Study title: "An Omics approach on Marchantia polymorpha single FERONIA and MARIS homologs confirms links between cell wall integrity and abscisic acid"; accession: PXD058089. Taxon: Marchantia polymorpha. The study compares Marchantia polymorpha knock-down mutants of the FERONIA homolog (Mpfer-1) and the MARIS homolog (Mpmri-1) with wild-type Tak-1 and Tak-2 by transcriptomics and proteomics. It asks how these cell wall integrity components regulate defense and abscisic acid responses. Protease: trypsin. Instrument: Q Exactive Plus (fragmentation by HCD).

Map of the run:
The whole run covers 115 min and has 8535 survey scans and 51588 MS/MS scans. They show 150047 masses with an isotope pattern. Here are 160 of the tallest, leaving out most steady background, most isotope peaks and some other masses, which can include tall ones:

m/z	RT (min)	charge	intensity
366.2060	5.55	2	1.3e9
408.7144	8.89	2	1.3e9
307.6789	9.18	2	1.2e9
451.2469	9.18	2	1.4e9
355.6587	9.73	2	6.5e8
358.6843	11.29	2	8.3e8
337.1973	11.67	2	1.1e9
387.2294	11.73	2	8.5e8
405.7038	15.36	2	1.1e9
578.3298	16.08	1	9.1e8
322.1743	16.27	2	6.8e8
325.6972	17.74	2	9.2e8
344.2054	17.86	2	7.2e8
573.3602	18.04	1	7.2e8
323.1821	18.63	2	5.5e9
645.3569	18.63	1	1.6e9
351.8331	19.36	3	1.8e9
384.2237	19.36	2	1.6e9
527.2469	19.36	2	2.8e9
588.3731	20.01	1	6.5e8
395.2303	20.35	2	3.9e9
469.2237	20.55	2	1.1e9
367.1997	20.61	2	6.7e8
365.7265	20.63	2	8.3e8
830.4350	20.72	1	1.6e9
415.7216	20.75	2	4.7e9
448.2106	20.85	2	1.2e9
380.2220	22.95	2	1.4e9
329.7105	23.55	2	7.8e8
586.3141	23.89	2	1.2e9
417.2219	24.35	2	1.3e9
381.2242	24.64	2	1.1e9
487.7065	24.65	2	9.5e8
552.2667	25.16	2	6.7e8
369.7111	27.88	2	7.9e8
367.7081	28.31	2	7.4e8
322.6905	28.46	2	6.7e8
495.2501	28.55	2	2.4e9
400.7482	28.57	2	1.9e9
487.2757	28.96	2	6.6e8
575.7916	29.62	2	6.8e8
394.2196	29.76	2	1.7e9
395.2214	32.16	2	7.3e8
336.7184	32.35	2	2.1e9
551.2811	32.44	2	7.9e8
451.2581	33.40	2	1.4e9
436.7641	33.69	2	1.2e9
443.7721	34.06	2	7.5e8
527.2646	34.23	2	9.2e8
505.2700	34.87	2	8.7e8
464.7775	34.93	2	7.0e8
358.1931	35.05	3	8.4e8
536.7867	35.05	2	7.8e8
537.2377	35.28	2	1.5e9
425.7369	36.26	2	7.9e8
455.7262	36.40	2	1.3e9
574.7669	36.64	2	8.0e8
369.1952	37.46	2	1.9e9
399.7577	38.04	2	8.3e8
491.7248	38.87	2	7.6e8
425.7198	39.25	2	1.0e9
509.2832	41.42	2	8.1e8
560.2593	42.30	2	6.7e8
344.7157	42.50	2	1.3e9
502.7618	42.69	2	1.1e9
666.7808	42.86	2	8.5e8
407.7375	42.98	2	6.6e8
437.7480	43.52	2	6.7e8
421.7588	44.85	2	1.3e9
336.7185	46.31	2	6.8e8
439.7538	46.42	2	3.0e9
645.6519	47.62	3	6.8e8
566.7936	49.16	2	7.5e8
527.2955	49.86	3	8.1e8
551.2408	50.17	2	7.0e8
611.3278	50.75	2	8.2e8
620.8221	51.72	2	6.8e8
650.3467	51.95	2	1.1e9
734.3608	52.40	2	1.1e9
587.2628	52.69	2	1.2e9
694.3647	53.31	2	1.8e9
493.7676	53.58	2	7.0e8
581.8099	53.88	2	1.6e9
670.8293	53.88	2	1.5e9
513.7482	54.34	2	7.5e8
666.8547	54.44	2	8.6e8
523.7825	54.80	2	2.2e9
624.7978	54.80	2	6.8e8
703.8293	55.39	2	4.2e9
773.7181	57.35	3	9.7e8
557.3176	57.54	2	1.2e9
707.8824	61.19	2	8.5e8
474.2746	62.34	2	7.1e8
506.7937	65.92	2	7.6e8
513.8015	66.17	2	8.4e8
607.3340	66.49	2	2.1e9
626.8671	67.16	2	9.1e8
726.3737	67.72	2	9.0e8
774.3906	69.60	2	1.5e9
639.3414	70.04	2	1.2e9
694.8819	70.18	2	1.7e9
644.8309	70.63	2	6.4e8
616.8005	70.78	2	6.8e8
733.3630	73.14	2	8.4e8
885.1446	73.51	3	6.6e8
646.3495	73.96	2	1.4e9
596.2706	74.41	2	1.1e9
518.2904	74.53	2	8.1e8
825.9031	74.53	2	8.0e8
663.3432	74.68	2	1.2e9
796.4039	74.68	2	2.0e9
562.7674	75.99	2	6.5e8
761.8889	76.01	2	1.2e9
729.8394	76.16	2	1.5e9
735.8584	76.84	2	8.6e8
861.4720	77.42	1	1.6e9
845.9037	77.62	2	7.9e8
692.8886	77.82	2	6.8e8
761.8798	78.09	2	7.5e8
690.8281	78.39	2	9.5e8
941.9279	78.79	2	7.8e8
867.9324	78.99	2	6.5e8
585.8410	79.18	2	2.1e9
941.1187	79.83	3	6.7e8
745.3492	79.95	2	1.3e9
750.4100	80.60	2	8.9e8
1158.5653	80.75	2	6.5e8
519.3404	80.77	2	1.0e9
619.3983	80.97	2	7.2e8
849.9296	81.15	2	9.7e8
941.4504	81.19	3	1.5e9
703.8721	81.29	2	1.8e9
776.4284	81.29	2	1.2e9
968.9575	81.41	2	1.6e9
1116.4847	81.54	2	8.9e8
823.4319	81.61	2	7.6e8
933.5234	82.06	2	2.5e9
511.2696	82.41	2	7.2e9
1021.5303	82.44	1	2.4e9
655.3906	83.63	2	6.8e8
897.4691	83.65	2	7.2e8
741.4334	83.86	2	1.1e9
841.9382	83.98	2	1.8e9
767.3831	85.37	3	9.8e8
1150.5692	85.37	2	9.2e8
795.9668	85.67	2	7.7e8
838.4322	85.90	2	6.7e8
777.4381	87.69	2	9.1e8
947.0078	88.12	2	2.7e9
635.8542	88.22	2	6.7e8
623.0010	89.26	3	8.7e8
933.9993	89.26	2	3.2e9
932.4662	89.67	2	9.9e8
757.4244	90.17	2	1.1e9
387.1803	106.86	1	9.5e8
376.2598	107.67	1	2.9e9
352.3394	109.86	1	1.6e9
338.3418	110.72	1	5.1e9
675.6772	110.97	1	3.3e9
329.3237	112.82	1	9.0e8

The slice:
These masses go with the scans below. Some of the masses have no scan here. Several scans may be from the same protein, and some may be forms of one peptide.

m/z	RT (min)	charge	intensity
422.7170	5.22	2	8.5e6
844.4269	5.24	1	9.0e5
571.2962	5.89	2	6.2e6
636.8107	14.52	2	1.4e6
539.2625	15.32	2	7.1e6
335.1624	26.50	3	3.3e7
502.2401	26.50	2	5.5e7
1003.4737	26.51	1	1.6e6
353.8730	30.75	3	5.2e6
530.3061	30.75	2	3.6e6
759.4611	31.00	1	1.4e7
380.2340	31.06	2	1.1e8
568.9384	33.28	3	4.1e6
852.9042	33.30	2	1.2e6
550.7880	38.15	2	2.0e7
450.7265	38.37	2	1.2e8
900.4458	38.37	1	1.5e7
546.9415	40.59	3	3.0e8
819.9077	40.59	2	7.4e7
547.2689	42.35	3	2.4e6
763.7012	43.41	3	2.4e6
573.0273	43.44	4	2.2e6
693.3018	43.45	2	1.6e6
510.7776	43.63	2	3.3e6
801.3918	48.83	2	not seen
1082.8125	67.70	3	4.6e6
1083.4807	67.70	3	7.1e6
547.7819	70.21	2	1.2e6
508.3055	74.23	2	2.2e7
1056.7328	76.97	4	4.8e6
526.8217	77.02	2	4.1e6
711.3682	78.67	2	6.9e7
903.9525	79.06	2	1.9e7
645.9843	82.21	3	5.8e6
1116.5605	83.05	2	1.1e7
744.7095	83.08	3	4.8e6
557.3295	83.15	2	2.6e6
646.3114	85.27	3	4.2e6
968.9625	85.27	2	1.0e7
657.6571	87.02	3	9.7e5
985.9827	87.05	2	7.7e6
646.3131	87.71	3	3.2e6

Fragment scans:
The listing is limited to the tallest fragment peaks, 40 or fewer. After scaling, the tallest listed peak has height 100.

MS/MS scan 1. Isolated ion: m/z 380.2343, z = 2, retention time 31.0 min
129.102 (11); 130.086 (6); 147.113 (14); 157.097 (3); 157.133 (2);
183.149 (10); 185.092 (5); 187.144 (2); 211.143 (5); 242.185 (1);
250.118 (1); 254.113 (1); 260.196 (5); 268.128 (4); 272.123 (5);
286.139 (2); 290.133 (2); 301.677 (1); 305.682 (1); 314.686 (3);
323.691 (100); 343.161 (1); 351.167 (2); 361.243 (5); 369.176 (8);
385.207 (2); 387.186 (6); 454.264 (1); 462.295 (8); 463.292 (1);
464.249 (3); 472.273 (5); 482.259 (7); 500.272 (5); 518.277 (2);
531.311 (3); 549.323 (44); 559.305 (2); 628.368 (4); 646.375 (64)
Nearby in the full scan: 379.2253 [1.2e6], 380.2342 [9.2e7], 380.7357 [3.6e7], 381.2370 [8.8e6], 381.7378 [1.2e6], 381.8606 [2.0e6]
Peak annotations:
ion	m/z
y1	147.113
y2	260.196
y3	361.243
y4	462.295
y5	549.323
y6	646.375
y6++	323.691
b2	211.143
b5	500.272
y1-H2O	129.102
y1-NH3	130.086
y2-H2O	242.185
y5-H2O	531.311
y6-H2O	628.368
y6-H2O++	314.686
b5-H2O	482.259
a2	183.149
a5	472.273
int(PS-CO)	157.097
int(PS)	185.092
int(PST-H2O)	268.128
int(STT-H2O)	272.123
int(PST)	286.139
int(STT)	290.133
int(PSTT)	387.186
Proposed sequence: LPSTTLK
Chance of being right: 0.99

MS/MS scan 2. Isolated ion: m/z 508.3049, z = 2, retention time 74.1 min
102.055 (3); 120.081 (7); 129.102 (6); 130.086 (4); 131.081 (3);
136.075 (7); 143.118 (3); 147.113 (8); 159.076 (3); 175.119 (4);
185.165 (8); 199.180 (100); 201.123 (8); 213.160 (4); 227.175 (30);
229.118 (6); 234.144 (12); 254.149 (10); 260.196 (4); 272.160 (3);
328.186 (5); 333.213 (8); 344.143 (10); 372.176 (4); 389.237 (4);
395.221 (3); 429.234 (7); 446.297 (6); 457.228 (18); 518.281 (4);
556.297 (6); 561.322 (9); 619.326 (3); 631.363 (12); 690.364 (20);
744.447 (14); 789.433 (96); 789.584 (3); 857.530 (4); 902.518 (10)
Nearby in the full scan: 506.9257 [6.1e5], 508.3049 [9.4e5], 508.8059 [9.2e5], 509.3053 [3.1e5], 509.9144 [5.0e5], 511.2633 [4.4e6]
Peak annotations:
ion	m/z
y1	147.113
y2	234.144
y3	333.213
y4	446.297
y5	561.322
y6	690.364
y7	789.433
y7++	395.221
y8	902.518
b2	227.175
y1-H2O	129.102
y1-NH3	130.086
y5-H2O++	272.160
a2	199.180
int(IV-CO)	185.165
int(VE-CO)	201.123
int(IV)	213.160
int(VE)	229.118
int(DLV)	328.186
int(VED)	344.143
int(IVED)	457.228
immonium E	102.055
Proposed sequence: LIVEDLVSK
Chance of being right: 0.75
Other contenders: LLVEDIVSK (confidence 0.20)

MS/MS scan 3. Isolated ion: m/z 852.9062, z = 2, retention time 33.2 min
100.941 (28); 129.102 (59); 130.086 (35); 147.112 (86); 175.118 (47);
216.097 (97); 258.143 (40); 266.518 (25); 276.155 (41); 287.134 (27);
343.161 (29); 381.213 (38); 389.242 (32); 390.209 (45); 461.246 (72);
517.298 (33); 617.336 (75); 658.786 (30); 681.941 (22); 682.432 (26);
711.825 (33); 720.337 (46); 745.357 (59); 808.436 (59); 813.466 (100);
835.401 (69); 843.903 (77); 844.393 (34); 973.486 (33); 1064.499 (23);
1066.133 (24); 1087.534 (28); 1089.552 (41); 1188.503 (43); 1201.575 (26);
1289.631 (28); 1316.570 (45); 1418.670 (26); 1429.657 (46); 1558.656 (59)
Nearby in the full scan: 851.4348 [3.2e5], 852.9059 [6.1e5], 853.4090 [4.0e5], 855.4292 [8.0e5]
Peak annotations:
ion	m/z
y1	147.112
y2	276.155
y3	389.242
y5	517.298
y10	1089.552
y12	1289.631
y13	1418.670
y14++	745.357
b2	216.097
b3	287.134
b11	1188.503
b13	1316.570
b13++	658.786
b14	1429.657
y1-H2O	129.102
y1-NH3	130.086
y2-H2O	258.143
p-H2O++	843.903
p-NH3++	844.393
Proposed sequence: SQAEEAGERTEGALEK
Chance of being right: 0.99

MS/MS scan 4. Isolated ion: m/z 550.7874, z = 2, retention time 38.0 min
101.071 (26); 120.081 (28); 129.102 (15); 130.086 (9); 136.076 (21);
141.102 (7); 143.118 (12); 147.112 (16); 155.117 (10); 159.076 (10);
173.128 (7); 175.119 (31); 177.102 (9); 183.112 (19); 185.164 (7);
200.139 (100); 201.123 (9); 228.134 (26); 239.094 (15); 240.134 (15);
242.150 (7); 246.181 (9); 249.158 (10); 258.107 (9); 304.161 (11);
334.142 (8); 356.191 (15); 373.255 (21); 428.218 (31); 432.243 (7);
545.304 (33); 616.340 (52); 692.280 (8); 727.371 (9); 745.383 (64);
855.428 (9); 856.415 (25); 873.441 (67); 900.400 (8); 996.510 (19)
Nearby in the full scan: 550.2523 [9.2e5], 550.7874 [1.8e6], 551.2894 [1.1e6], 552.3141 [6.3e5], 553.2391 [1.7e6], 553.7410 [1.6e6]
Peak annotations:
ion	m/z
y1	175.119
y3	373.255
y5	545.304
y6	616.340
y7	745.383
y8	873.441
b2	228.134
b3	356.191
y7-H2O	727.371
y8-H2O	855.428
y8-NH3	856.415
y8-H2O++	428.218
a2	200.139
int(LQ)	242.150
int(QE)	258.107
immonium Q	101.071
Proposed sequence: NLQEAGDVVR
Chance of being right: 0.99

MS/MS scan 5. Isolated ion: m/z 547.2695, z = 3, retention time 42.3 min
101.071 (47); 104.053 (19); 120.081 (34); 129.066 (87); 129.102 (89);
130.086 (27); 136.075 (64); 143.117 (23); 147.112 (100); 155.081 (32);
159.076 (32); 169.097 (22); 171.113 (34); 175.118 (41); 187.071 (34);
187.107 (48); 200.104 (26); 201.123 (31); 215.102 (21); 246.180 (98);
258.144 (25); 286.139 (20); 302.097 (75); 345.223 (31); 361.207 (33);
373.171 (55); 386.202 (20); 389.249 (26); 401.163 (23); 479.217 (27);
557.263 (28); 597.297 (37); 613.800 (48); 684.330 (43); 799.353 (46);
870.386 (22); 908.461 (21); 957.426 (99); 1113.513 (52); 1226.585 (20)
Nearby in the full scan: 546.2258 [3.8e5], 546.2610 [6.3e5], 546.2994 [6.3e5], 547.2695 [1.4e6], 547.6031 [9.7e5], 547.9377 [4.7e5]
Peak annotations:
ion	m/z
y1	147.112
y5	597.297
y6	684.330
y7	799.353
y8	870.386
y9	957.426
y9++	479.217
y11	1113.513
y11++	557.263
y12	1226.585
y12++	613.800
b2	129.066
b3	200.104
y1-H2O	129.102
y1-NH3	130.086
a2	101.071
int(IG-CO)	143.117
int(SA)	159.076
int(VS-H2O)	169.097
int(IG)	171.113
int(AN(deam))	187.071
int(VS)	187.107
int(N(deam)V)	215.102
int(VSA)	258.144
int(AN(deam)V)	286.139
int(VSAD)	373.171
int(SPES)	401.163
Proposed sequence: AGAN(deam)VIGVSADSPESHK
Chance of being right: 0.95

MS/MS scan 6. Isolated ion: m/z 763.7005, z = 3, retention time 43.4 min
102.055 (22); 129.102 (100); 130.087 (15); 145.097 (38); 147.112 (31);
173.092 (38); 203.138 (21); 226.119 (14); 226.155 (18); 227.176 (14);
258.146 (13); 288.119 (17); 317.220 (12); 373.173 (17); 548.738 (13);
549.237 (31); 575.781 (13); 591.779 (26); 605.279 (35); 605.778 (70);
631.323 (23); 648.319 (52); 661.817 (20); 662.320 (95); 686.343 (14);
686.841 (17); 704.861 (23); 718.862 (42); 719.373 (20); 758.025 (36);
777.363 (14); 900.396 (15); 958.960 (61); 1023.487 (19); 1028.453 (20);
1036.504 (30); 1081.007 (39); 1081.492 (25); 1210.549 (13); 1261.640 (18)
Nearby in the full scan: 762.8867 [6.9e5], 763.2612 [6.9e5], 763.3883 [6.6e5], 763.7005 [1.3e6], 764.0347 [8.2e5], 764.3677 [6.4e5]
Peak annotations:
ion	m/z
y1	147.112
y3	317.220
y10	1036.504
y12	1261.640
y12++	631.323
y18++	958.960
y19++	1023.487
y20++	1081.007
b3	373.173
b8	900.396
b9	1028.453
y1-H2O	129.102
y1-NH3	130.087
y13-H2O++	686.343
y13-NH3++	686.841
b2-H2O	226.119
p-NH3+++	758.025
immonium E	102.055
Proposed sequence: KDEPSEVDQPKEDSGPYAGLK
Chance of being right: 0.90

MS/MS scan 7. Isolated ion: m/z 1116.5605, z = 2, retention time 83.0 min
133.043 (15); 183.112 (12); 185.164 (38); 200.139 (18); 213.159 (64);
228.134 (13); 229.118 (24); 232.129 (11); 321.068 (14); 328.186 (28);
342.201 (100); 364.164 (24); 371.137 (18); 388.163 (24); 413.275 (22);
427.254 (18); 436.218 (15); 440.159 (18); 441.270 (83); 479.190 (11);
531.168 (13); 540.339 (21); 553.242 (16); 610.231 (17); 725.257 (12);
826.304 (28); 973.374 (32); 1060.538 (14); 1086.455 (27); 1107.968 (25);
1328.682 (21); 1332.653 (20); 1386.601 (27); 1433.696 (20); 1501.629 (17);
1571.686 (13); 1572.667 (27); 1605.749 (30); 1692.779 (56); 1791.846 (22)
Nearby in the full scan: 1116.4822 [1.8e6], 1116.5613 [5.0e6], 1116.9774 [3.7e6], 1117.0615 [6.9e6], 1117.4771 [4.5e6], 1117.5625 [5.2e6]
Peak annotations:
ion	m/z
y2	232.129
y4	436.218
y9	1060.538
y12	1332.653
y13	1433.696
y15	1605.749
y16	1692.779
y17	1791.846
b2	213.159
b3	342.201
b4	441.270
b5	540.339
b13	1328.682
a2	185.164
a4	413.275
int(VE)	229.118
int(VEV)	328.186
int(VEVV)	427.254
Proposed sequence: IVEVVSGDTGSQRPEELFGNV
Chance of being right: 0.99

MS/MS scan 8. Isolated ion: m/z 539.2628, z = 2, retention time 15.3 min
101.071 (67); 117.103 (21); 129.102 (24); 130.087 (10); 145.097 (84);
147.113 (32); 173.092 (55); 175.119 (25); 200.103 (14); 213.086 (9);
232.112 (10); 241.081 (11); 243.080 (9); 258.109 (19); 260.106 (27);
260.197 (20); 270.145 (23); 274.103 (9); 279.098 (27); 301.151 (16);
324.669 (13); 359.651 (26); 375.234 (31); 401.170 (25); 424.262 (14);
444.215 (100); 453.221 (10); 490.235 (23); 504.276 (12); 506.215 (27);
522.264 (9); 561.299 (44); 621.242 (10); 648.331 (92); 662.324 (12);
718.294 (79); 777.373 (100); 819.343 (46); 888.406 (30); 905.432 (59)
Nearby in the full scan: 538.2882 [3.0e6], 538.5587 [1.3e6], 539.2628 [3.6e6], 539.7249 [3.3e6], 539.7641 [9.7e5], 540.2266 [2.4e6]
Peak annotations:
ion	m/z
y1	175.119
y3	375.234
y4	504.276
y5	561.299
y6	648.331
y6++	324.669
y7	777.373
y8	905.432
y8++	453.221
b2	173.092
b3	301.151
y8-NH3	888.406
y8-H2O++	444.215
a2	145.097
int(AQ)	200.103
int(QE)	258.109
int(ESG)	274.103
immonium Q	101.071
Proposed sequence: TAQESGESLR
Chance of being right: 0.99
Further peaks fit a co-eluting peptide: VC(cam)TPDGNC(cam)R, 2+, precursor 539.72. Ions: b2 260.106, y4 506.215, y5 621.242, y6 718.294, y7 819.343

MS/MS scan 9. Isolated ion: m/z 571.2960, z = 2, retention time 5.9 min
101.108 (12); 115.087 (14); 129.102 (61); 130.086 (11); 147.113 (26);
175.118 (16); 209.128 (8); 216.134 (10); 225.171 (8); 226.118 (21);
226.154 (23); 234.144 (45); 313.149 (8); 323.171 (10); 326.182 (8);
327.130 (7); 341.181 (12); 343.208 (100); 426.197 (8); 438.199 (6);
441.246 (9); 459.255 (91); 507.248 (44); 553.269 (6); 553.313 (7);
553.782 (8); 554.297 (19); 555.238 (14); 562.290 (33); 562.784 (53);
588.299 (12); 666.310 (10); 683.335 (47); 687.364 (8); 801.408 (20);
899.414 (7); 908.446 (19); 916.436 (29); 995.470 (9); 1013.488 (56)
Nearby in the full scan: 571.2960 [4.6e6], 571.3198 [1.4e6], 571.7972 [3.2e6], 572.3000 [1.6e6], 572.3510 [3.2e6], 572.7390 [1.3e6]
Peak annotations:
ion	m/z
y1	147.113
y2	234.144
y4	459.255
y5	588.299
y6	687.364
y7	801.408
y8	916.436
y9	1013.488
y9++	507.248
b2	226.154
b3	341.181
b5	554.297
b6	683.335
b8	908.446
b9	995.470
y1-H2O	129.102
y1-NH3	130.086
y2-H2O	216.134
y4-H2O	441.246
y8-NH3	899.414
b2-NH3	209.128
b3-H2O	323.171
b4-NH3	438.199
b6-NH3	666.310
a1	101.108
p-H2O++	562.290
p-NH3++	562.784
int(PQ)	226.118
int(PQS)	313.149
int(PDN)	327.130
int(PDNV)	426.197
int(PDNVE)	555.238
Proposed sequence: KPDNVEPQSK
Chance of being right: 0.99

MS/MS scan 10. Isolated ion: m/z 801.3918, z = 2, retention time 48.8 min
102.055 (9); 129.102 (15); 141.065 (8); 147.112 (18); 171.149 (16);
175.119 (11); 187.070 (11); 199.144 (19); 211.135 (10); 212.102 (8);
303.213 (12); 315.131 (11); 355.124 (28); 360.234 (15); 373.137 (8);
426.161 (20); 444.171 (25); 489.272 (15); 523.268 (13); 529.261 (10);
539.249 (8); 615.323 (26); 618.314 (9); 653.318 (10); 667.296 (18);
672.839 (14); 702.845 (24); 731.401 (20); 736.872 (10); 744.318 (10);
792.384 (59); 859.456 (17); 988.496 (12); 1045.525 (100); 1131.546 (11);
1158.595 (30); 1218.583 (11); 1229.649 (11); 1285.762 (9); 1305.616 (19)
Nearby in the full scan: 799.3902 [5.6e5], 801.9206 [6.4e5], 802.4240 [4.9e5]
Peak annotations:
ion	m/z
y1	147.112
y2	303.213
y3	360.234
y4	489.272
y5	618.314
y6	731.401
y7	859.456
y8	988.496
y9	1045.525
y9++	523.268
y10	1158.595
y11	1229.649
y11++	615.323
y12++	672.839
y14++	736.872
b2	187.070
b4	373.137
b5	444.171
y1-H2O	129.102
b4-H2O	355.124
b5-H2O	426.161
b6-H2O	539.249
a1	102.055
p-H2O++	792.384
int(GEQ)	315.131
Proposed sequence: EGADALGEQLEEGRK
Chance of being right: 0.99

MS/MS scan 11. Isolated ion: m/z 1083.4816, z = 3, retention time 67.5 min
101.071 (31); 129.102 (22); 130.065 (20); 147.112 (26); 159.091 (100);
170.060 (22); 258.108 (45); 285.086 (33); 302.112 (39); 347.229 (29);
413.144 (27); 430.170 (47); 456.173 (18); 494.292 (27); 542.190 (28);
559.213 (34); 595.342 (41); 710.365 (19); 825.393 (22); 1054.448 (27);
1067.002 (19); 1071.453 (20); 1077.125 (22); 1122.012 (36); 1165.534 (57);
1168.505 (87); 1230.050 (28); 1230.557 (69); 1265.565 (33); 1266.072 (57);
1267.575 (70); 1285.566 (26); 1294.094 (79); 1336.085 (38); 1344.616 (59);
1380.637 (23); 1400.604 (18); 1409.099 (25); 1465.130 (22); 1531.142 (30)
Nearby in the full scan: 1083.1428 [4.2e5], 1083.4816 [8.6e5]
Peak annotations:
ion	m/z
y1	147.112
y3	347.229
y4	494.292
y5	595.342
y6	710.365
y7	825.393
y9	1054.448
y10	1168.505
y11	1267.575
y12	1380.637
y21++	1122.012
y22++	1165.534
y23++	1230.050
y24++	1265.565
y25++	1294.094
y26++	1344.616
b2	302.112
b3	430.170
b4	559.213
y1-H2O	129.102
y25-NH3++	1285.566
y26-NH3++	1336.085
y27-NH3++	1400.604
b3-NH3	413.144
b4-NH3	542.190
p-NH3+++	1077.125
int(QE)	258.108
immonium Q	101.071
immonium W	159.091
y23++ isotope	1230.557
y24++ isotope	1266.072
Proposed sequence: WDQETGAESGTSSSGKEEIVNNDDDTFTVK as its M+2 isotope
Chance of being right: 0.99

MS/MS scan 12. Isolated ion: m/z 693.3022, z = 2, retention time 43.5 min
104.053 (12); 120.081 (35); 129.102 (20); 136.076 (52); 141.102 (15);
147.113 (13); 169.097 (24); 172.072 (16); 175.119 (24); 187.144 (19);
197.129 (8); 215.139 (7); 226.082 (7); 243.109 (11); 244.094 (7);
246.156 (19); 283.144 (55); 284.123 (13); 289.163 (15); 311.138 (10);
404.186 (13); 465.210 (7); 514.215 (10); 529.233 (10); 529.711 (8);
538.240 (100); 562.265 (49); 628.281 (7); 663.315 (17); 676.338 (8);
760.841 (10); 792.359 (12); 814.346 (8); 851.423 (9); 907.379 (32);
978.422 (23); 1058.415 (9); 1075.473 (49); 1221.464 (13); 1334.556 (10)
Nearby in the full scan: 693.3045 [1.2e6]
Peak annotations:
ion	m/z
y1	147.113
y4	465.210
y5	562.265
y6	663.315
y7	792.359
y8	907.379
y10	1075.473
y10++	538.240
b2	311.138
b9	978.422
y1-H2O	129.102
y10-H2O++	529.233
a2	283.144
int(PA-CO)	141.102
int(PA)	169.097
int(PAD)	284.123
int(PADET)	514.215
immonium F	120.081
immonium Y	136.076
Proposed sequence: FYPADETPGC(cam)TK
Chance of being right: 0.90

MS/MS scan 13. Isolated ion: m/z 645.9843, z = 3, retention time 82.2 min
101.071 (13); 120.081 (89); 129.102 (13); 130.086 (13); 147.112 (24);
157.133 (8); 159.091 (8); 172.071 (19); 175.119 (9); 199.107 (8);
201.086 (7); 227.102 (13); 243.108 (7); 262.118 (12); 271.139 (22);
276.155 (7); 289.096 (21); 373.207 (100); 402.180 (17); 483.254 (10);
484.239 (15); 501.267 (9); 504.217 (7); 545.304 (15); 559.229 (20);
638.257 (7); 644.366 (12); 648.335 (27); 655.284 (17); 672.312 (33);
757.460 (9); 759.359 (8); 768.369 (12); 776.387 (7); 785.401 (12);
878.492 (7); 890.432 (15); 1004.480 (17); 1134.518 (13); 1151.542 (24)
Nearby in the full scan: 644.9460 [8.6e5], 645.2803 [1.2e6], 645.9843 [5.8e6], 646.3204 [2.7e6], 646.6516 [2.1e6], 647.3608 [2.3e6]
Peak annotations:
ion	m/z
y1	147.112
y2	276.155
y3	373.207
y4	501.267
y5	648.335
y6	776.387
y7	890.432
y8	1004.480
y9	1151.542
b2	172.071
b3	271.139
b5	559.229
b6	672.312
b7	785.401
y1-H2O	129.102
y1-NH3	130.086
y4-H2O	483.254
y4-NH3	484.239
y6-NH3	759.359
y9-NH3	1134.518
b6-NH3	655.284
b7-NH3	768.369
int(PE-CO)	199.107
int(PE)	227.102
int(NQ)	243.108
int(FN)	262.118
int(C(cam)Q)	289.096
int(C(cam)QL)	402.180
int(FNNQ)	504.217
immonium Q	101.071
immonium F	120.081
Proposed sequence: NGVC(cam)QLIFNNQFQPEK
Chance of being right: 0.99

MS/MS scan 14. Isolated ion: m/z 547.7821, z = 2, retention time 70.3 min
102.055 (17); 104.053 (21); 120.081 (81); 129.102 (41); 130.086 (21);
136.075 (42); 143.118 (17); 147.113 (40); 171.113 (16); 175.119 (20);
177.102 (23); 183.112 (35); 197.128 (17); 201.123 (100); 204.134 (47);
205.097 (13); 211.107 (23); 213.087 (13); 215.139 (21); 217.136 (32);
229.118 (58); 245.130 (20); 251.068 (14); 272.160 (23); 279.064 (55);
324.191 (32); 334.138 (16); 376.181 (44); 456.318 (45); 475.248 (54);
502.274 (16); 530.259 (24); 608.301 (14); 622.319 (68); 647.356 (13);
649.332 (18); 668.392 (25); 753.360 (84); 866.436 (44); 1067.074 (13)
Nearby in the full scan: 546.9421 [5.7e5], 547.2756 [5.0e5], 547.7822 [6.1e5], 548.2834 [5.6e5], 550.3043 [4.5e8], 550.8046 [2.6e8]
Peak annotations:
ion	m/z
y1	147.113
y2	204.134
y4	376.181
y5	475.248
y6	622.319
y7	753.360
y8	866.436
b2	229.118
y1-H2O	129.102
y1-NH3	130.086
b2-H2O	211.107
b3-H2O	324.191
a1	102.055
a2	201.123
int(IM-CO)	217.136
int(IM)	245.130
immonium M	104.053
immonium F	120.081
Proposed sequence: EVIMFVGDGK
Chance of being right: 0.99

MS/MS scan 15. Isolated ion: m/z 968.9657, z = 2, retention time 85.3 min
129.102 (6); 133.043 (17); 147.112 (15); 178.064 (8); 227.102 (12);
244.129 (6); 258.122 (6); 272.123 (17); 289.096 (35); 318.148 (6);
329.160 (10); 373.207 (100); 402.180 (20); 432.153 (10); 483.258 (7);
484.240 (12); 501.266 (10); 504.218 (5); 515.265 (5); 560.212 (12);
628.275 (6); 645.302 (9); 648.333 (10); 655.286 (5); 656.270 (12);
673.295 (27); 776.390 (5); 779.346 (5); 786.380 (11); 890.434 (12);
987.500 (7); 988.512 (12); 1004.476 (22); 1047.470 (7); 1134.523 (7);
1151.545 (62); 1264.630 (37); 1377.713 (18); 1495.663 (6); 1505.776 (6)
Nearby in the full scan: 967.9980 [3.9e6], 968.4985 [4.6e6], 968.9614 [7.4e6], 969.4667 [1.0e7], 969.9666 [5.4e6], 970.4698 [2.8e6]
Relative to scan 13, this peptide measures about 0.99 Da heavier. The peaks in common include scan 13's y1, y3, y4, y5, y6, y7, y8 and y9. Shifted by that mass: scan 13's b3 to 272.123, b5 to 560.212, b6 to 673.295, b7 to 786.380.
Peak annotations:
ion	m/z
y1	147.112
y3	373.207
y4	501.266
y5	648.333
y6	776.390
y7	890.434
y8	1004.476
y9	1151.545
y10	1264.630
y11	1377.713
y12	1505.776
b3	272.123
b4	432.153
b5	560.212
b6	673.295
b7	786.380
y1-H2O	129.102
y4-H2O	483.258
y4-NH3	484.240
y9-NH3	1134.523
b6-H2O	655.286
b6-NH3	656.270
a3	244.129
a6	645.302
int(PE)	227.102
int(C(cam)Q)	289.096
int(C(cam)QL)	402.180
int(FNNQ)	504.218
int(C(cam)QLI)	515.265
immonium C(cam)	133.043
Proposed sequence: N(deam)GVC(cam)QLIFNNQFQPEK
Chance of being right: 0.98

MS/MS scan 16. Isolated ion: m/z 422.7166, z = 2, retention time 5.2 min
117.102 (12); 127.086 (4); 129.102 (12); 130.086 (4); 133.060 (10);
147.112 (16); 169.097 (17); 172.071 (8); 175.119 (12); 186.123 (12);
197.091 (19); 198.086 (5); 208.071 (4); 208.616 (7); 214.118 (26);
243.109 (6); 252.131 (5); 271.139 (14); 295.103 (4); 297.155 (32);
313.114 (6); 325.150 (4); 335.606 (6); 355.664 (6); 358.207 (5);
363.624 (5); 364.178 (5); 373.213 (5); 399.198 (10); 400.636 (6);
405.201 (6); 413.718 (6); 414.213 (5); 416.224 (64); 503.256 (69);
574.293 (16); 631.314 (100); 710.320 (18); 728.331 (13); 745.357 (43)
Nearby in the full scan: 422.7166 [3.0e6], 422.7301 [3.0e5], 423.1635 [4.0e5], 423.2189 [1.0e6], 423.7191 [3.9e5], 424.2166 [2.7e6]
Peak annotations:
ion	m/z
y1	175.119
y4	416.224
y4++	208.616
y5	503.256
y5++	252.131
y6	574.293
y7	631.314
y8	745.357
b2	214.118
b3	271.139
y4-NH3	399.198
y8-NH3	728.331
y8-H2O++	364.178
b2-NH3	197.091
b4-NH3	325.150
a2	186.123
int(NG)	172.071
int(NGA)	243.109
Proposed sequence: VNGASPGSR
Chance of being right: 0.99

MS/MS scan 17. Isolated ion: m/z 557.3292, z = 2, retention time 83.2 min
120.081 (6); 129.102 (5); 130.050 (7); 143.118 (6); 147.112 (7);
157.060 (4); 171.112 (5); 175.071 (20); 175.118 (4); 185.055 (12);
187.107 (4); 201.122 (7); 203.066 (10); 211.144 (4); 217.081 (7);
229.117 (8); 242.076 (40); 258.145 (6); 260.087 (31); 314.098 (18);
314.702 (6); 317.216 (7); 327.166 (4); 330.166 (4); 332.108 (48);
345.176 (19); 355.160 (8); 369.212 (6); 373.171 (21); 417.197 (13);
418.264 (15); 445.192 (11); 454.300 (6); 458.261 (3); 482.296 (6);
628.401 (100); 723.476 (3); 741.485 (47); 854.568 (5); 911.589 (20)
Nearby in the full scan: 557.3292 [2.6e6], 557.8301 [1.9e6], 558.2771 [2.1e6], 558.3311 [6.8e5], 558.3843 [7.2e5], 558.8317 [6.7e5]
Peak annotations:
ion	m/z
y1	147.112
y3	317.216
y4	418.264
y6	628.401
y6++	314.702
y7	741.485
y8	854.568
y9	911.589
b2	203.066
b3	260.087
b4	373.171
y1-H2O	129.102
y7-H2O	723.476
b2-H2O	185.055
b3-H2O	242.076
b4-H2O	355.160
a2	175.071
a4	345.176
int(GL-CO)	143.118
int(GL)	171.112
int(LP)	211.144
int(SGL)	258.145
int(PLTG)	369.212
int(PLTGL)	482.296
Proposed sequence: DSGLLPLTGLK
Chance of being right: 0.99

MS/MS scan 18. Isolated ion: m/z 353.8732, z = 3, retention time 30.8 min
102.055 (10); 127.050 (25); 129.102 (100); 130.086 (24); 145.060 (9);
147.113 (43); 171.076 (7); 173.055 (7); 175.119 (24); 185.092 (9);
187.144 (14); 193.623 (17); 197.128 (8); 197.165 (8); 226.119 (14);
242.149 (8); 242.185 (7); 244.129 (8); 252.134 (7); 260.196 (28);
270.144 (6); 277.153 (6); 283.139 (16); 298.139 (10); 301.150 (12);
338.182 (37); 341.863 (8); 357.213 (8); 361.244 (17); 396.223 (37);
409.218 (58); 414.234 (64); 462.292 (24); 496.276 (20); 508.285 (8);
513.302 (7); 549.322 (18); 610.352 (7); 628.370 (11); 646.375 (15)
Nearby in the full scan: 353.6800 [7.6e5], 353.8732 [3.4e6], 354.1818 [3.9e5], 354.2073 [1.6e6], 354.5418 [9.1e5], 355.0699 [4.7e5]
Against scan 1, this peptide measures about 300.14 Da heavier. Shared peaks include scan 1's y1, y2, y3, y4, y5 and y6.
Peak annotations:
ion	m/z
y1	147.113
y2	260.196
y3	361.244
y4	462.292
y5	549.322
y6	646.375
b2	173.055
b3	301.150
b4	414.234
y1-H2O	129.102
y1-NH3	130.086
y2-H2O	242.185
y6-H2O	628.370
b3-H2O	283.139
b4-H2O	396.223
a2	145.060
int(PS)	185.092
int(DK)	244.129
int(DKL)	357.213
Proposed sequence: GDKLPSTTLK
Chance of being right: 0.99

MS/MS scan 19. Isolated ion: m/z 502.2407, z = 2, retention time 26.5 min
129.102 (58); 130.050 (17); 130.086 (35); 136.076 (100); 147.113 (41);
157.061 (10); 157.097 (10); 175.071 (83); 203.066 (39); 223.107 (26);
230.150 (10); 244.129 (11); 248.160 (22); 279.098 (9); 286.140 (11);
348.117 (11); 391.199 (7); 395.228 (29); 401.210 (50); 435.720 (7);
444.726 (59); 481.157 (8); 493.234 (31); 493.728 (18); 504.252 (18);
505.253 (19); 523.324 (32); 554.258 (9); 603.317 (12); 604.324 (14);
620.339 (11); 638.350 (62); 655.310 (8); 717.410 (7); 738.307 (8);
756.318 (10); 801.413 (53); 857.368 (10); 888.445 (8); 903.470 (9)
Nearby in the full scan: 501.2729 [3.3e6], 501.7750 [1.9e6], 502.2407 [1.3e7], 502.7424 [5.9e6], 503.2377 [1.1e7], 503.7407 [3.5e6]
Peak annotations:
ion	m/z
y1	147.113
y2	248.160
y3	395.228
y4	523.324
y5	638.350
y6	801.413
y6++	401.210
y7	888.445
y7++	444.726
b2	203.066
b4	481.157
b6	756.318
b7	857.368
y1-H2O	129.102
y1-NH3	130.086
y2-H2O	230.150
y5-H2O	620.339
y7-H2O++	435.720
b3-H2O	348.117
b6-H2O	738.307
a2	175.071
p-H2O++	493.234
p-NH3++	493.728
int(DK)	244.129
int(YD)	279.098
int(DKF)	391.199
int(YDKF)	554.258
immonium Y	136.076
Proposed sequence: DSYDKFTK
Chance of being right: 0.99

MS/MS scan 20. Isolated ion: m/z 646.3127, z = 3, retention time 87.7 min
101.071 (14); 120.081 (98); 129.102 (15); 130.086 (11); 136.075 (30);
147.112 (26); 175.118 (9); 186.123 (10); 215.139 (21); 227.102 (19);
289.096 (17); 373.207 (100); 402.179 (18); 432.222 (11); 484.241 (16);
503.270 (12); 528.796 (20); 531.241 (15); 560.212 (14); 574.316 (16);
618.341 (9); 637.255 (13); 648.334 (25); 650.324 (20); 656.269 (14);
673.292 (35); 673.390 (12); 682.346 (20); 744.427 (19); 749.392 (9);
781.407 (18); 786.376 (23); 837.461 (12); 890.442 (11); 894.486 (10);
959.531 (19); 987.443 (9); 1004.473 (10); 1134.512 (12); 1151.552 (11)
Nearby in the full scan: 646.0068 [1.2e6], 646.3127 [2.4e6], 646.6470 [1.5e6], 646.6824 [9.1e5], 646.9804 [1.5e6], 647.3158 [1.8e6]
Same neutral mass as scan 15, in a different charge state, but 2 min later. The peaks in common include that scan's b6, b7, y1, y3, y5, y7, y8 and y9.
Peak annotations:
ion	m/z
y1	147.112
y3	373.207
y5	648.334
y7	890.442
y8	1004.473
y9	1151.552
b5	560.212
b6	673.292
b7	786.376
y1-H2O	129.102
y1-NH3	130.086
y4-NH3	484.241
y8-NH3	987.443
y9-NH3	1134.512
b6-NH3	656.269
int(PE)	227.102
int(C(cam)Q)	289.096
int(C(cam)QL)	402.179
immonium Q	101.071
immonium F	120.081
Proposed sequence: N(deam)GVC(cam)QLIFNNQFQPEK
Chance of being right: 0.90
Other contenders: NGVC(cam)Q(deam)LIFNNQFQPEK (confidence 0.05)

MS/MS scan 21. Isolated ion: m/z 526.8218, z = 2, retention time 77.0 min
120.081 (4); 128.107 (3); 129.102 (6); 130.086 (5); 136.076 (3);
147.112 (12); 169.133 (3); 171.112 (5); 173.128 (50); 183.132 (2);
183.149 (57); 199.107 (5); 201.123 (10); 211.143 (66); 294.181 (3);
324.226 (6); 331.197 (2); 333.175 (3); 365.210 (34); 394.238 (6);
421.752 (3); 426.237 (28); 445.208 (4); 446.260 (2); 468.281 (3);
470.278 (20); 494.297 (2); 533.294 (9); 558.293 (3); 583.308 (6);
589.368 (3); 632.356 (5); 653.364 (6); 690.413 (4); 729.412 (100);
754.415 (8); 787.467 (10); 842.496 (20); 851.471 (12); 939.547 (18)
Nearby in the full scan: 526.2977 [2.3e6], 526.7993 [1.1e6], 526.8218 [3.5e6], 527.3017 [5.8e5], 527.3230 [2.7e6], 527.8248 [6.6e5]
Peak annotations:
ion	m/z
y5	632.356
y6	729.412
y6++	365.210
y7	842.496
y7++	421.752
y8	939.547
y8++	470.278
b2	211.143
b3	324.226
a2	183.149
Proposed sequence: IPLPIAC(cam)LR
Chance of being right: 0.35

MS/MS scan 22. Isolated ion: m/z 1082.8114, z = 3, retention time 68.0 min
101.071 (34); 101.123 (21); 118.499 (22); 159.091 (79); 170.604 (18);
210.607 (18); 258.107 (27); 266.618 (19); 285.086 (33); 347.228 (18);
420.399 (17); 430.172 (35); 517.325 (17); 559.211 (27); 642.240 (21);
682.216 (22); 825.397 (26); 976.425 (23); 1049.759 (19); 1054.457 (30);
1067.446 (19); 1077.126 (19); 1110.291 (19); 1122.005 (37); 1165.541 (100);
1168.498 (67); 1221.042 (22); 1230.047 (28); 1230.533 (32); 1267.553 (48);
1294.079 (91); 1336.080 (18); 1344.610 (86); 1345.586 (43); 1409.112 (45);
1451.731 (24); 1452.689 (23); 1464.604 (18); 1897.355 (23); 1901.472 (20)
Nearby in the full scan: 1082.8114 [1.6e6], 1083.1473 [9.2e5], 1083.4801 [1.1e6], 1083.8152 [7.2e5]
Peak annotations:
ion	m/z
y3	347.228
y7	825.397
y9	1054.457
y10	1168.498
y11	1267.553
y21++	1122.005
y22++	1165.541
y23++	1230.047
y25++	1294.079
y26++	1344.610
y27++	1409.112
b3	430.172
b4	559.211
y23-H2O++	1221.042
y26-NH3++	1336.080
b5-H2O	642.240
p-NH3+++	1077.126
int(QE)	258.107
immonium Q	101.071
immonium W	159.091
Proposed sequence: WDQETGAESGTSSSGKEEIVNNDDDTFTVK
Chance of being right: 0.90

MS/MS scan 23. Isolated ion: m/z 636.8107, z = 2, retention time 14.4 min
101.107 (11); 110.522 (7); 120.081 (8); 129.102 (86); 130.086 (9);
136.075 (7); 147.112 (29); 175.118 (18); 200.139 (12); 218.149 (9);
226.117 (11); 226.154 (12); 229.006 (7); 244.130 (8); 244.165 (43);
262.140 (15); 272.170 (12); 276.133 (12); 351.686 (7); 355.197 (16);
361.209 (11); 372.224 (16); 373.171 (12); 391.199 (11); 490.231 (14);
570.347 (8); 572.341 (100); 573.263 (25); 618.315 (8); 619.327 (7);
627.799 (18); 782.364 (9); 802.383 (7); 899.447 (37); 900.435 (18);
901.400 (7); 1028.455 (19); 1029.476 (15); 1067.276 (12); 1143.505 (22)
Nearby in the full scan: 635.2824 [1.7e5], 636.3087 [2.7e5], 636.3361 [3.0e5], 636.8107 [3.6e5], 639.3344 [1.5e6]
Peak annotations:
ion	m/z
y1	147.112
y2	244.165
y3	372.224
y7	802.383
y8	899.447
y10	1143.505
b2	244.130
b3	373.171
b9	1028.455
y1-H2O	129.102
y1-NH3	130.086
y2-H2O	226.154
y3-NH3	355.197
b2-H2O	226.117
a1	101.107
p-NH3++	627.799
Proposed sequence: KDEPSEVDQPK as its M+1 isotope
Chance of being right: 0.99

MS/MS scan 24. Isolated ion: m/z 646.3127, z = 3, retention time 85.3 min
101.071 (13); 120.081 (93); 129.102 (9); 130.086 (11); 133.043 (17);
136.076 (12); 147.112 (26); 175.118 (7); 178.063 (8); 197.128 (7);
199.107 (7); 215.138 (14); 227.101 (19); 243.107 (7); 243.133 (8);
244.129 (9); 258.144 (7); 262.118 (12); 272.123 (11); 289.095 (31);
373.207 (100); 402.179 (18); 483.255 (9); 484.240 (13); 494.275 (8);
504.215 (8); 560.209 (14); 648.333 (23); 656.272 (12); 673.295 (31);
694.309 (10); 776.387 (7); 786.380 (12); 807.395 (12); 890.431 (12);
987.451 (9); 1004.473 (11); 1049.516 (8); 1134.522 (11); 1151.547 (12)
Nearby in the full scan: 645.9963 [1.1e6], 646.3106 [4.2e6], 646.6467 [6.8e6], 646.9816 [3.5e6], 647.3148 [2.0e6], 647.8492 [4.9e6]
Same precursor as scan 20, but 2 min earlier. Shared peaks include scan 20's b6, b7, y1, y3, y5, y7, y8 and y9.
Peak annotations:
ion	m/z
y1	147.112
y3	373.207
y5	648.333
y6	776.387
y7	890.431
y8	1004.473
y9	1151.547
b3	272.123
b5	560.209
b6	673.295
b7	786.380
y1-H2O	129.102
y1-NH3	130.086
y2-H2O	258.144
y4-H2O	483.255
y4-NH3	484.240
y8-NH3	987.451
y9-NH3	1134.522
b6-NH3	656.272
a3	244.129
int(PE-CO)	199.107
int(PE)	227.101
int(NQ)	243.107
int(FN)	262.118
int(C(cam)Q)	289.095
int(C(cam)QL)	402.179
int(FNNQ)	504.215
immonium Q	101.071
immonium F	120.081
immonium C(cam)	133.043
Proposed sequence: N(deam)GVC(cam)QLIFNNQFQPEK
Chance of being right: 0.95

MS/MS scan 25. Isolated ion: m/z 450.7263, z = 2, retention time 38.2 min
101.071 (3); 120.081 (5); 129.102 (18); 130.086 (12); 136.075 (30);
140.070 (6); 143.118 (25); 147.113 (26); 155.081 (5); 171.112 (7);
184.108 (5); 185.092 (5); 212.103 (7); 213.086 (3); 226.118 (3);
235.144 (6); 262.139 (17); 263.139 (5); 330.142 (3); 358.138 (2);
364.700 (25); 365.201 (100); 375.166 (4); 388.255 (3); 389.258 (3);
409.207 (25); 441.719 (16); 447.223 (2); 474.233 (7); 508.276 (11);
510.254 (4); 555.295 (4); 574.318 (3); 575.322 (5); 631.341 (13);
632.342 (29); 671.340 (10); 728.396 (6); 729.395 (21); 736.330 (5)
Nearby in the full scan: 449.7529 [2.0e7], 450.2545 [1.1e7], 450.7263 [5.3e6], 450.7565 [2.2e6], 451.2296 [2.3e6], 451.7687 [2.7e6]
Peak annotations:
ion	m/z
y1	147.113
y2	262.139
y3	409.207
y4	508.276
y5	671.340
y1-H2O	129.102
y1-NH3	130.086
b2-H2O	212.103
b2-NH3	213.086
b3-H2O	375.166
b4-H2O	474.233
b6-H2O	736.330
a1	101.071
p-H2O++	441.719
immonium F	120.081
immonium Y	136.075
Proposed sequence: QTYVFDK
Chance of being right: 0.99

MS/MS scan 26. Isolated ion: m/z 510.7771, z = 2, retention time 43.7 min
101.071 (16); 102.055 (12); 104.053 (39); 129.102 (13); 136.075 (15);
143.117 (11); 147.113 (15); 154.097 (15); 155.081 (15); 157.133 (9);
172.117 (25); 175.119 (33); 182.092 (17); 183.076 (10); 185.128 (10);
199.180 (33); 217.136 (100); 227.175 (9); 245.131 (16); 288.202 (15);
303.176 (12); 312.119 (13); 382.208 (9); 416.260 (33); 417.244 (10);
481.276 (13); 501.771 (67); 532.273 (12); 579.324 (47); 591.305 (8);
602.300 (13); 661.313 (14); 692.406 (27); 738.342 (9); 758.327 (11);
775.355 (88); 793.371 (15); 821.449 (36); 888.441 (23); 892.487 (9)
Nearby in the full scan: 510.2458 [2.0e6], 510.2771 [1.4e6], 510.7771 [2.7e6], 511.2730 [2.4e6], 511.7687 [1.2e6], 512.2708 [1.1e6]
Peak annotations:
ion	m/z
y1	175.119
y2	303.176
y3	416.260
y4	579.324
y5	692.406
y6	821.449
y7	892.487
b2-H2O	182.092
b2-NH3	183.076
b3-NH3	312.119
a1	101.071
p-H2O++	501.771
immonium E	102.055
immonium Y	136.075
Proposed sequence: QAELYLQR
Chance of being right: 0.99

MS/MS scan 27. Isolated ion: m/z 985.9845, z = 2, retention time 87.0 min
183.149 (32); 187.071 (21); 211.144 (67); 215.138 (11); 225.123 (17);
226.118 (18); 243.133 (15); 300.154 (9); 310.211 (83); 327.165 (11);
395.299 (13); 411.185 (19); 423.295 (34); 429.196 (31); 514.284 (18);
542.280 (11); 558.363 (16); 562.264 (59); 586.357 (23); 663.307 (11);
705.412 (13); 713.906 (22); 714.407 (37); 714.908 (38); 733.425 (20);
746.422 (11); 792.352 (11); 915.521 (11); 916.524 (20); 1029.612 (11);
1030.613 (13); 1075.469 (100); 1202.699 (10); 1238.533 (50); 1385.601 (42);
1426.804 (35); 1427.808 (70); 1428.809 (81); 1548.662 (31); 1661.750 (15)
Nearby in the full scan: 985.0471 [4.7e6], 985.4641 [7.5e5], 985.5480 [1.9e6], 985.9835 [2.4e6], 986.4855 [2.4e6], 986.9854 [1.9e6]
Relative to scan 12, the neutral mass is about 585.36 Da heavier. Shared peaks include that scan's y5, y6, y7 and y10.
Peak annotations:
ion	m/z
y5	562.264
y6	663.307
y7	792.352
y10	1075.469
y11	1238.533
y12	1385.601
y13	1548.662
y14	1661.750
b2	211.144
b3	310.211
b4	423.295
b5	586.357
b6	733.425
a2	183.149
a4	395.299
a5	558.363
int(AD)	187.071
Proposed sequence: PLVLYFYPADETPGC(cam)TK
Chance of being right: 0.99

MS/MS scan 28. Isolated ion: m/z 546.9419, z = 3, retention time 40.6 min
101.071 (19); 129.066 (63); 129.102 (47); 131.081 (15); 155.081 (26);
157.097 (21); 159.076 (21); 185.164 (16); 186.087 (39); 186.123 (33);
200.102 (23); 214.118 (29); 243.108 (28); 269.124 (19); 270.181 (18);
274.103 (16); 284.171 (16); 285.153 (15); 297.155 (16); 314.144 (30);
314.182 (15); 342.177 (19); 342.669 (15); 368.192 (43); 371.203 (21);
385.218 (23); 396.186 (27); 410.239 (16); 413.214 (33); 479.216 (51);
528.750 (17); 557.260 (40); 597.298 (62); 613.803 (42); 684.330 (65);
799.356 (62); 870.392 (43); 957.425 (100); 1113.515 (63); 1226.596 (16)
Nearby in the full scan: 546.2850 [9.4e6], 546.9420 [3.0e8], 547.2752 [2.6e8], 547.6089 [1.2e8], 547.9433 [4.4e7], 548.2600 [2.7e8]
Compared with scan 5, this peptide measures about 0.98 Da lighter. Recurring here: scan 5's y7, y8, y9, y9++, y11, y11++, y12 and y12++.
Peak annotations:
ion	m/z
y2	284.171
y3	371.203
y5	597.298
y6	684.330
y6++	342.669
y7	799.356
y8	870.392
y9	957.425
y9++	479.216
y10++	528.750
y11	1113.515
y11++	557.260
y12	1226.596
y12++	613.803
b2	129.066
b3	200.102
b4	314.144
b5	413.214
y1-H2O	129.102
b5-NH3	396.186
a2	101.071
a5	385.218
int(SA-CO)	131.081
int(GV)	157.097
int(SA)	159.076
int(AN)	186.087
int(NV-CO)	186.123
int(NV)	214.118
int(GAN)	243.108
int(VIG)	270.181
int(SAD)	274.103
int(ANV)	285.153
int(GANV)	342.177
Proposed sequence: AGANVIGVSADSPESHK
Chance of being right: 0.99

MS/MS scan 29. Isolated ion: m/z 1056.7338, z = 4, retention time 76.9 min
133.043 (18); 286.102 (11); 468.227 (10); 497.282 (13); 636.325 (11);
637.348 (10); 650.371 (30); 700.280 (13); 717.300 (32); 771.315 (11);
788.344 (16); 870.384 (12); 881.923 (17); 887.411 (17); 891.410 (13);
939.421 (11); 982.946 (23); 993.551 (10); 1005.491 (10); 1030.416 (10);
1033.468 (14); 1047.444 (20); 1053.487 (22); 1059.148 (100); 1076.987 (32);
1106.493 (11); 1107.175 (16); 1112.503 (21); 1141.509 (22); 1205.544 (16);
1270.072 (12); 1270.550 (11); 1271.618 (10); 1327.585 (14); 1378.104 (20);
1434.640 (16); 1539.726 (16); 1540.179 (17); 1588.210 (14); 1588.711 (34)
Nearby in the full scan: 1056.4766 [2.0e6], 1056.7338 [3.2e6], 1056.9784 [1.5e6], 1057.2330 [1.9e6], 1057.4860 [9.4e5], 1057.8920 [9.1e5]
Peak annotations: -
Proposed sequence: no peptide assigned

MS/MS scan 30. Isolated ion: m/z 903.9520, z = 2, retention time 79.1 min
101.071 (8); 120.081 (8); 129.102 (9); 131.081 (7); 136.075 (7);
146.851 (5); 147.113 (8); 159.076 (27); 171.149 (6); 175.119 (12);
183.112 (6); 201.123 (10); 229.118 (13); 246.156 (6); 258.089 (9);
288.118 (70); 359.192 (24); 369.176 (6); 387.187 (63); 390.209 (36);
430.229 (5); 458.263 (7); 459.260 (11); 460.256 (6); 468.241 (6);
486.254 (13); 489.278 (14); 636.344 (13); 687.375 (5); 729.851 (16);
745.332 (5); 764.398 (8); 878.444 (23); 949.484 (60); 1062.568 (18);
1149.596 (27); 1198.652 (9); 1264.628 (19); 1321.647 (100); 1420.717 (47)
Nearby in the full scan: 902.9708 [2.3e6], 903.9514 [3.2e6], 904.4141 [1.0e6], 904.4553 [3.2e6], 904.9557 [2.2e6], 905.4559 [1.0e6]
Peak annotations:
ion	m/z
y1	175.119
y2	246.156
y4	390.209
y5	489.278
y6	636.344
y7	764.398
y8	878.444
y9	949.484
y10	1062.568
y11	1149.596
y12	1264.628
y13	1321.647
y14	1420.717
b2	159.076
b3	288.118
b4	387.187
b5	486.254
b8	745.332
b4-H2O	369.176
b5-H2O	468.241
a2	131.081
a4	359.192
a5	458.263
int(SI-H2O)	183.112
int(SI)	201.123
int(EV)	229.118
immonium Q	101.071
immonium F	120.081
Proposed sequence: SAEVVGDSIANQFVGSAR
Chance of being right: 0.99

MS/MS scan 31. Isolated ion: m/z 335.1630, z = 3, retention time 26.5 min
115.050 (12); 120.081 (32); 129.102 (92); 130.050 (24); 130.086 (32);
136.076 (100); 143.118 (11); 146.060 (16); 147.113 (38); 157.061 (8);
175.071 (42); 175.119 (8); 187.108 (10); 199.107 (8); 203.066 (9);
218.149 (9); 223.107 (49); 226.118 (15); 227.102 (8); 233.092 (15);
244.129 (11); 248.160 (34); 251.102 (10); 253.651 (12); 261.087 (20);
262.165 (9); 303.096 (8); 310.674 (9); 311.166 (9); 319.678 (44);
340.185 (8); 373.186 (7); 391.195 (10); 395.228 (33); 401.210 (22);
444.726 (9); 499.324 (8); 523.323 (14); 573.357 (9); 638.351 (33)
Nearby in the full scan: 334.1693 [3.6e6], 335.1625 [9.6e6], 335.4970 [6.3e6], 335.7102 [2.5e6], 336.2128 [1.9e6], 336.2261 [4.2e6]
Same neutral mass as scan 19, in a different charge state and at about the same time. The peaks in common include that scan's b2, y1, y2, y3, y4, y5, y6++ and y7++.
Peak annotations:
ion	m/z
y1	147.113
y2	248.160
y3	395.228
y4	523.323
y4++	262.165
y5	638.351
y5++	319.678
y6++	401.210
y7++	444.726
b2	203.066
y1-H2O	129.102
y1-NH3	130.086
y4-NH3++	253.651
y5-H2O++	310.674
y5-NH3++	311.166
a2	175.071
int(SY-CO)	223.107
int(SY-H2O)	233.092
int(DK)	244.129
int(SY)	251.102
int(DKF)	391.195
immonium F	120.081
immonium Y	136.076
Proposed sequence: DSYDKFTK
Chance of being right: 0.99

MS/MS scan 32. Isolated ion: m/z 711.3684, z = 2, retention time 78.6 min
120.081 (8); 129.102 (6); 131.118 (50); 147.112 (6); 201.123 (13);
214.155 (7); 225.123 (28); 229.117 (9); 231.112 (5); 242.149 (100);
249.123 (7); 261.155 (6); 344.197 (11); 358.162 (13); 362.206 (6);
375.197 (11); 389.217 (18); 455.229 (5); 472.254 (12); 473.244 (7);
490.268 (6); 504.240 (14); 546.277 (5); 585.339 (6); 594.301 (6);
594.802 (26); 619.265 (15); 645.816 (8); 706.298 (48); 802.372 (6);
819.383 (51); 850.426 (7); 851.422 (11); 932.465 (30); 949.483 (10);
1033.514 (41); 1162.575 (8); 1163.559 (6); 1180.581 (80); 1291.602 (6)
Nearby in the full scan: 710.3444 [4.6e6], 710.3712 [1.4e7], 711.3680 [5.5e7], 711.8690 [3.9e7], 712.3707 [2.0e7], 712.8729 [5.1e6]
Peak annotations:
ion	m/z
y1	147.112
y2	261.155
y3	375.197
y4	504.240
y5	619.265
y6	706.298
y7	819.383
y8	932.465
y9	1033.514
y10	1180.581
b2	242.149
b3	389.217
b4	490.268
y1-H2O	129.102
y10-H2O	1162.575
y10-NH3	1163.559
y11-NH3	1291.602
y11-H2O++	645.816
b2-NH3	225.123
b4-H2O	472.254
b5-H2O	585.339
a2	214.155
int(LS)	201.123
int(FT-H2O)	231.112
int(FT)	249.123
int(FTL-H2O)	344.197
int(FTL)	362.206
immonium F	120.081
Proposed sequence: LQFTLLSDENNK
Chance of being right: 0.99

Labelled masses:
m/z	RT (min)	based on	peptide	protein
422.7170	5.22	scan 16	VNGASPGSR	NAD(P)-binding domain-containing protein (A0A176WFE3)
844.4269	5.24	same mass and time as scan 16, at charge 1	VNGASPGSR	NAD(P)-binding domain-containing protein (A0A176WFE3)
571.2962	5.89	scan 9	KPDNVEPQSK	NAD(P)-binding domain-containing protein (A0A176WFE3)
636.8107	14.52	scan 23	KDEPSEVDQPK as its M+1 isotope	NAD(P)-binding domain-containing protein (A0A176WFE3)
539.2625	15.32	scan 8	TAQESGESLR	NAD(P)-binding domain-containing protein (A0A176WFE3)
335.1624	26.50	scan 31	DSYDKFTK	thioredoxin-dependent peroxiredoxin (A0A176VZF9)
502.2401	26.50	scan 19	DSYDKFTK	thioredoxin-dependent peroxiredoxin (A0A176VZF9)
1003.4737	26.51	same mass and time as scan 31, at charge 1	DSYDKFTK	thioredoxin-dependent peroxiredoxin (A0A176VZF9)
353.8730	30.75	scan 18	GDKLPSTTLK	thioredoxin-dependent peroxiredoxin (A0A176VZF9)
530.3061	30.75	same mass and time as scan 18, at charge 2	GDKLPSTTLK	thioredoxin-dependent peroxiredoxin (A0A176VZF9)
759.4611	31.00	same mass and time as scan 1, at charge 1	LPSTTLK	thioredoxin-dependent peroxiredoxin (A0A176VZF9)
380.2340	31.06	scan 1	LPSTTLK	thioredoxin-dependent peroxiredoxin (A0A176VZF9)
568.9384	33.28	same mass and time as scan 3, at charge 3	SQAEEAGERTEGALEK	NAD(P)-binding domain-containing protein (A0A176WFE3)
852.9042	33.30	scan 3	SQAEEAGERTEGALEK	NAD(P)-binding domain-containing protein (A0A176WFE3)
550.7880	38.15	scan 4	NLQEAGDVVR	NAD(P)-binding domain-containing protein (A0A176WFE3)
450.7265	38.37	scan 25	QTYVFDK	thioredoxin-dependent peroxiredoxin (A0A176VZF9)
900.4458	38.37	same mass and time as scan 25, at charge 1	QTYVFDK	thioredoxin-dependent peroxiredoxin (A0A176VZF9)
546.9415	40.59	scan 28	AGANVIGVSADSPESHK	thioredoxin-dependent peroxiredoxin (A0A176VZF9)
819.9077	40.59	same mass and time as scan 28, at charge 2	AGANVIGVSADSPESHK	thioredoxin-dependent peroxiredoxin (A0A176VZF9)
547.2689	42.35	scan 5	AGAN(deam)VIGVSADSPESHK	thioredoxin-dependent peroxiredoxin (A0A176VZF9)
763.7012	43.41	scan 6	KDEPSEVDQPKEDSGPYAGLK	NAD(P)-binding domain-containing protein (A0A176WFE3)
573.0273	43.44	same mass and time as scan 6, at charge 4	KDEPSEVDQPKEDSGPYAGLK	NAD(P)-binding domain-containing protein (A0A176WFE3)
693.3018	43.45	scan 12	FYPADETPGC(cam)TK	thioredoxin-dependent peroxiredoxin (A0A176VZF9)
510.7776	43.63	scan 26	QAELYLQR	NAD(P)-binding domain-containing protein (A0A176WFE3)
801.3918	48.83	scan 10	EGADALGEQLEEGRK	NAD(P)-binding domain-containing protein (A0A176WFE3)
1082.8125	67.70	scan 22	WDQETGAESGTSSSGKEEIVNNDDDTFTVK	NAD(P)-binding domain-containing protein (A0A176WFE3)
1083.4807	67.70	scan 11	WDQETGAESGTSSSGKEEIVNNDDDTFTVK as its M+2 isotope	NAD(P)-binding domain-containing protein (A0A176WFE3)
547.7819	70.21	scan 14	EVIMFVGDGK	Peroxin/Ferlin domain-containing protein (A0AAF6AYT3)
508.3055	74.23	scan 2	LIVEDLVSK (I or L uncertain)	NAD(P)-binding domain-containing protein (A0A176WFE3)
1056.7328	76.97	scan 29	unknown	-
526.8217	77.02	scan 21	IPLPIAC(cam)LR (only a guess)	Peroxin/Ferlin domain-containing protein (A0AAF6AYT3), if the peptide is right
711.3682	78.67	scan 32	LQFTLLSDENNK	thioredoxin-dependent peroxiredoxin (A0A176VZF9)
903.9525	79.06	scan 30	SAEVVGDSIANQFVGSAR	NAD(P)-binding domain-containing protein (A0A176WFE3)
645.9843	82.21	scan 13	NGVC(cam)QLIFNNQFQPEK	thioredoxin-dependent peroxiredoxin (A0A176VZF9)
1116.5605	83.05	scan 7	IVEVVSGDTGSQRPEELFGNV	NAD(P)-binding domain-containing protein (A0A176WFE3)
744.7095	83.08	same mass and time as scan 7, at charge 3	IVEVVSGDTGSQRPEELFGNV	NAD(P)-binding domain-containing protein (A0A176WFE3)
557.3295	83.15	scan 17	DSGLLPLTGLK	Peroxin/Ferlin domain-containing protein (A0AAF6AYT3)
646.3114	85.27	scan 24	N(deam)GVC(cam)QLIFNNQFQPEK	thioredoxin-dependent peroxiredoxin (A0A176VZF9)
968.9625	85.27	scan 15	N(deam)GVC(cam)QLIFNNQFQPEK	thioredoxin-dependent peroxiredoxin (A0A176VZF9)
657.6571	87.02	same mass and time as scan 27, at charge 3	PLVLYFYPADETPGC(cam)TK	thioredoxin-dependent peroxiredoxin (A0A176VZF9)
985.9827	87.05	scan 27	PLVLYFYPADETPGC(cam)TK	thioredoxin-dependent peroxiredoxin (A0A176VZF9)
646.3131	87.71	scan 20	N(deam)GVC(cam)QLIFNNQFQPEK (site uncertain)	thioredoxin-dependent peroxiredoxin (A0A176VZF9)

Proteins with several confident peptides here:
- Scans 1, 5, 12, 13, 15, 18, 19, 20, 24, 25, 27, 28, 31 and 32: 9 peptides of thioredoxin-dependent peroxiredoxin (AXG93_4368s2330, A0A176VZF9). These scans cover residues 72-81, 97-113, 120-144, 152-163 and 182-204 of its 216 residues.
- Scans 2, 3, 4, 6, 7, 8, 9, 10, 11, 16, 22, 23, 26 and 30: 13 peptides of NAD(P)-binding domain-containing protein (AXG93_685s1050, A0A176WFE3). These scans cover residues 181-189, 204-233, 297-306, 341-350, 373-387, 398-413, 421-438, 489-498, 515-535, 548-556, 664-671 and 729-749 of its 749 residues.
- Scans 14 and 17: 2 peptides of Peroxin/Ferlin domain-containing protein (Mp_3g08780, A0AAF6AYT3). These scans cover residues 1155-1165 and 1851-1860 of its 4447 residues. Scan 21 may belong here too.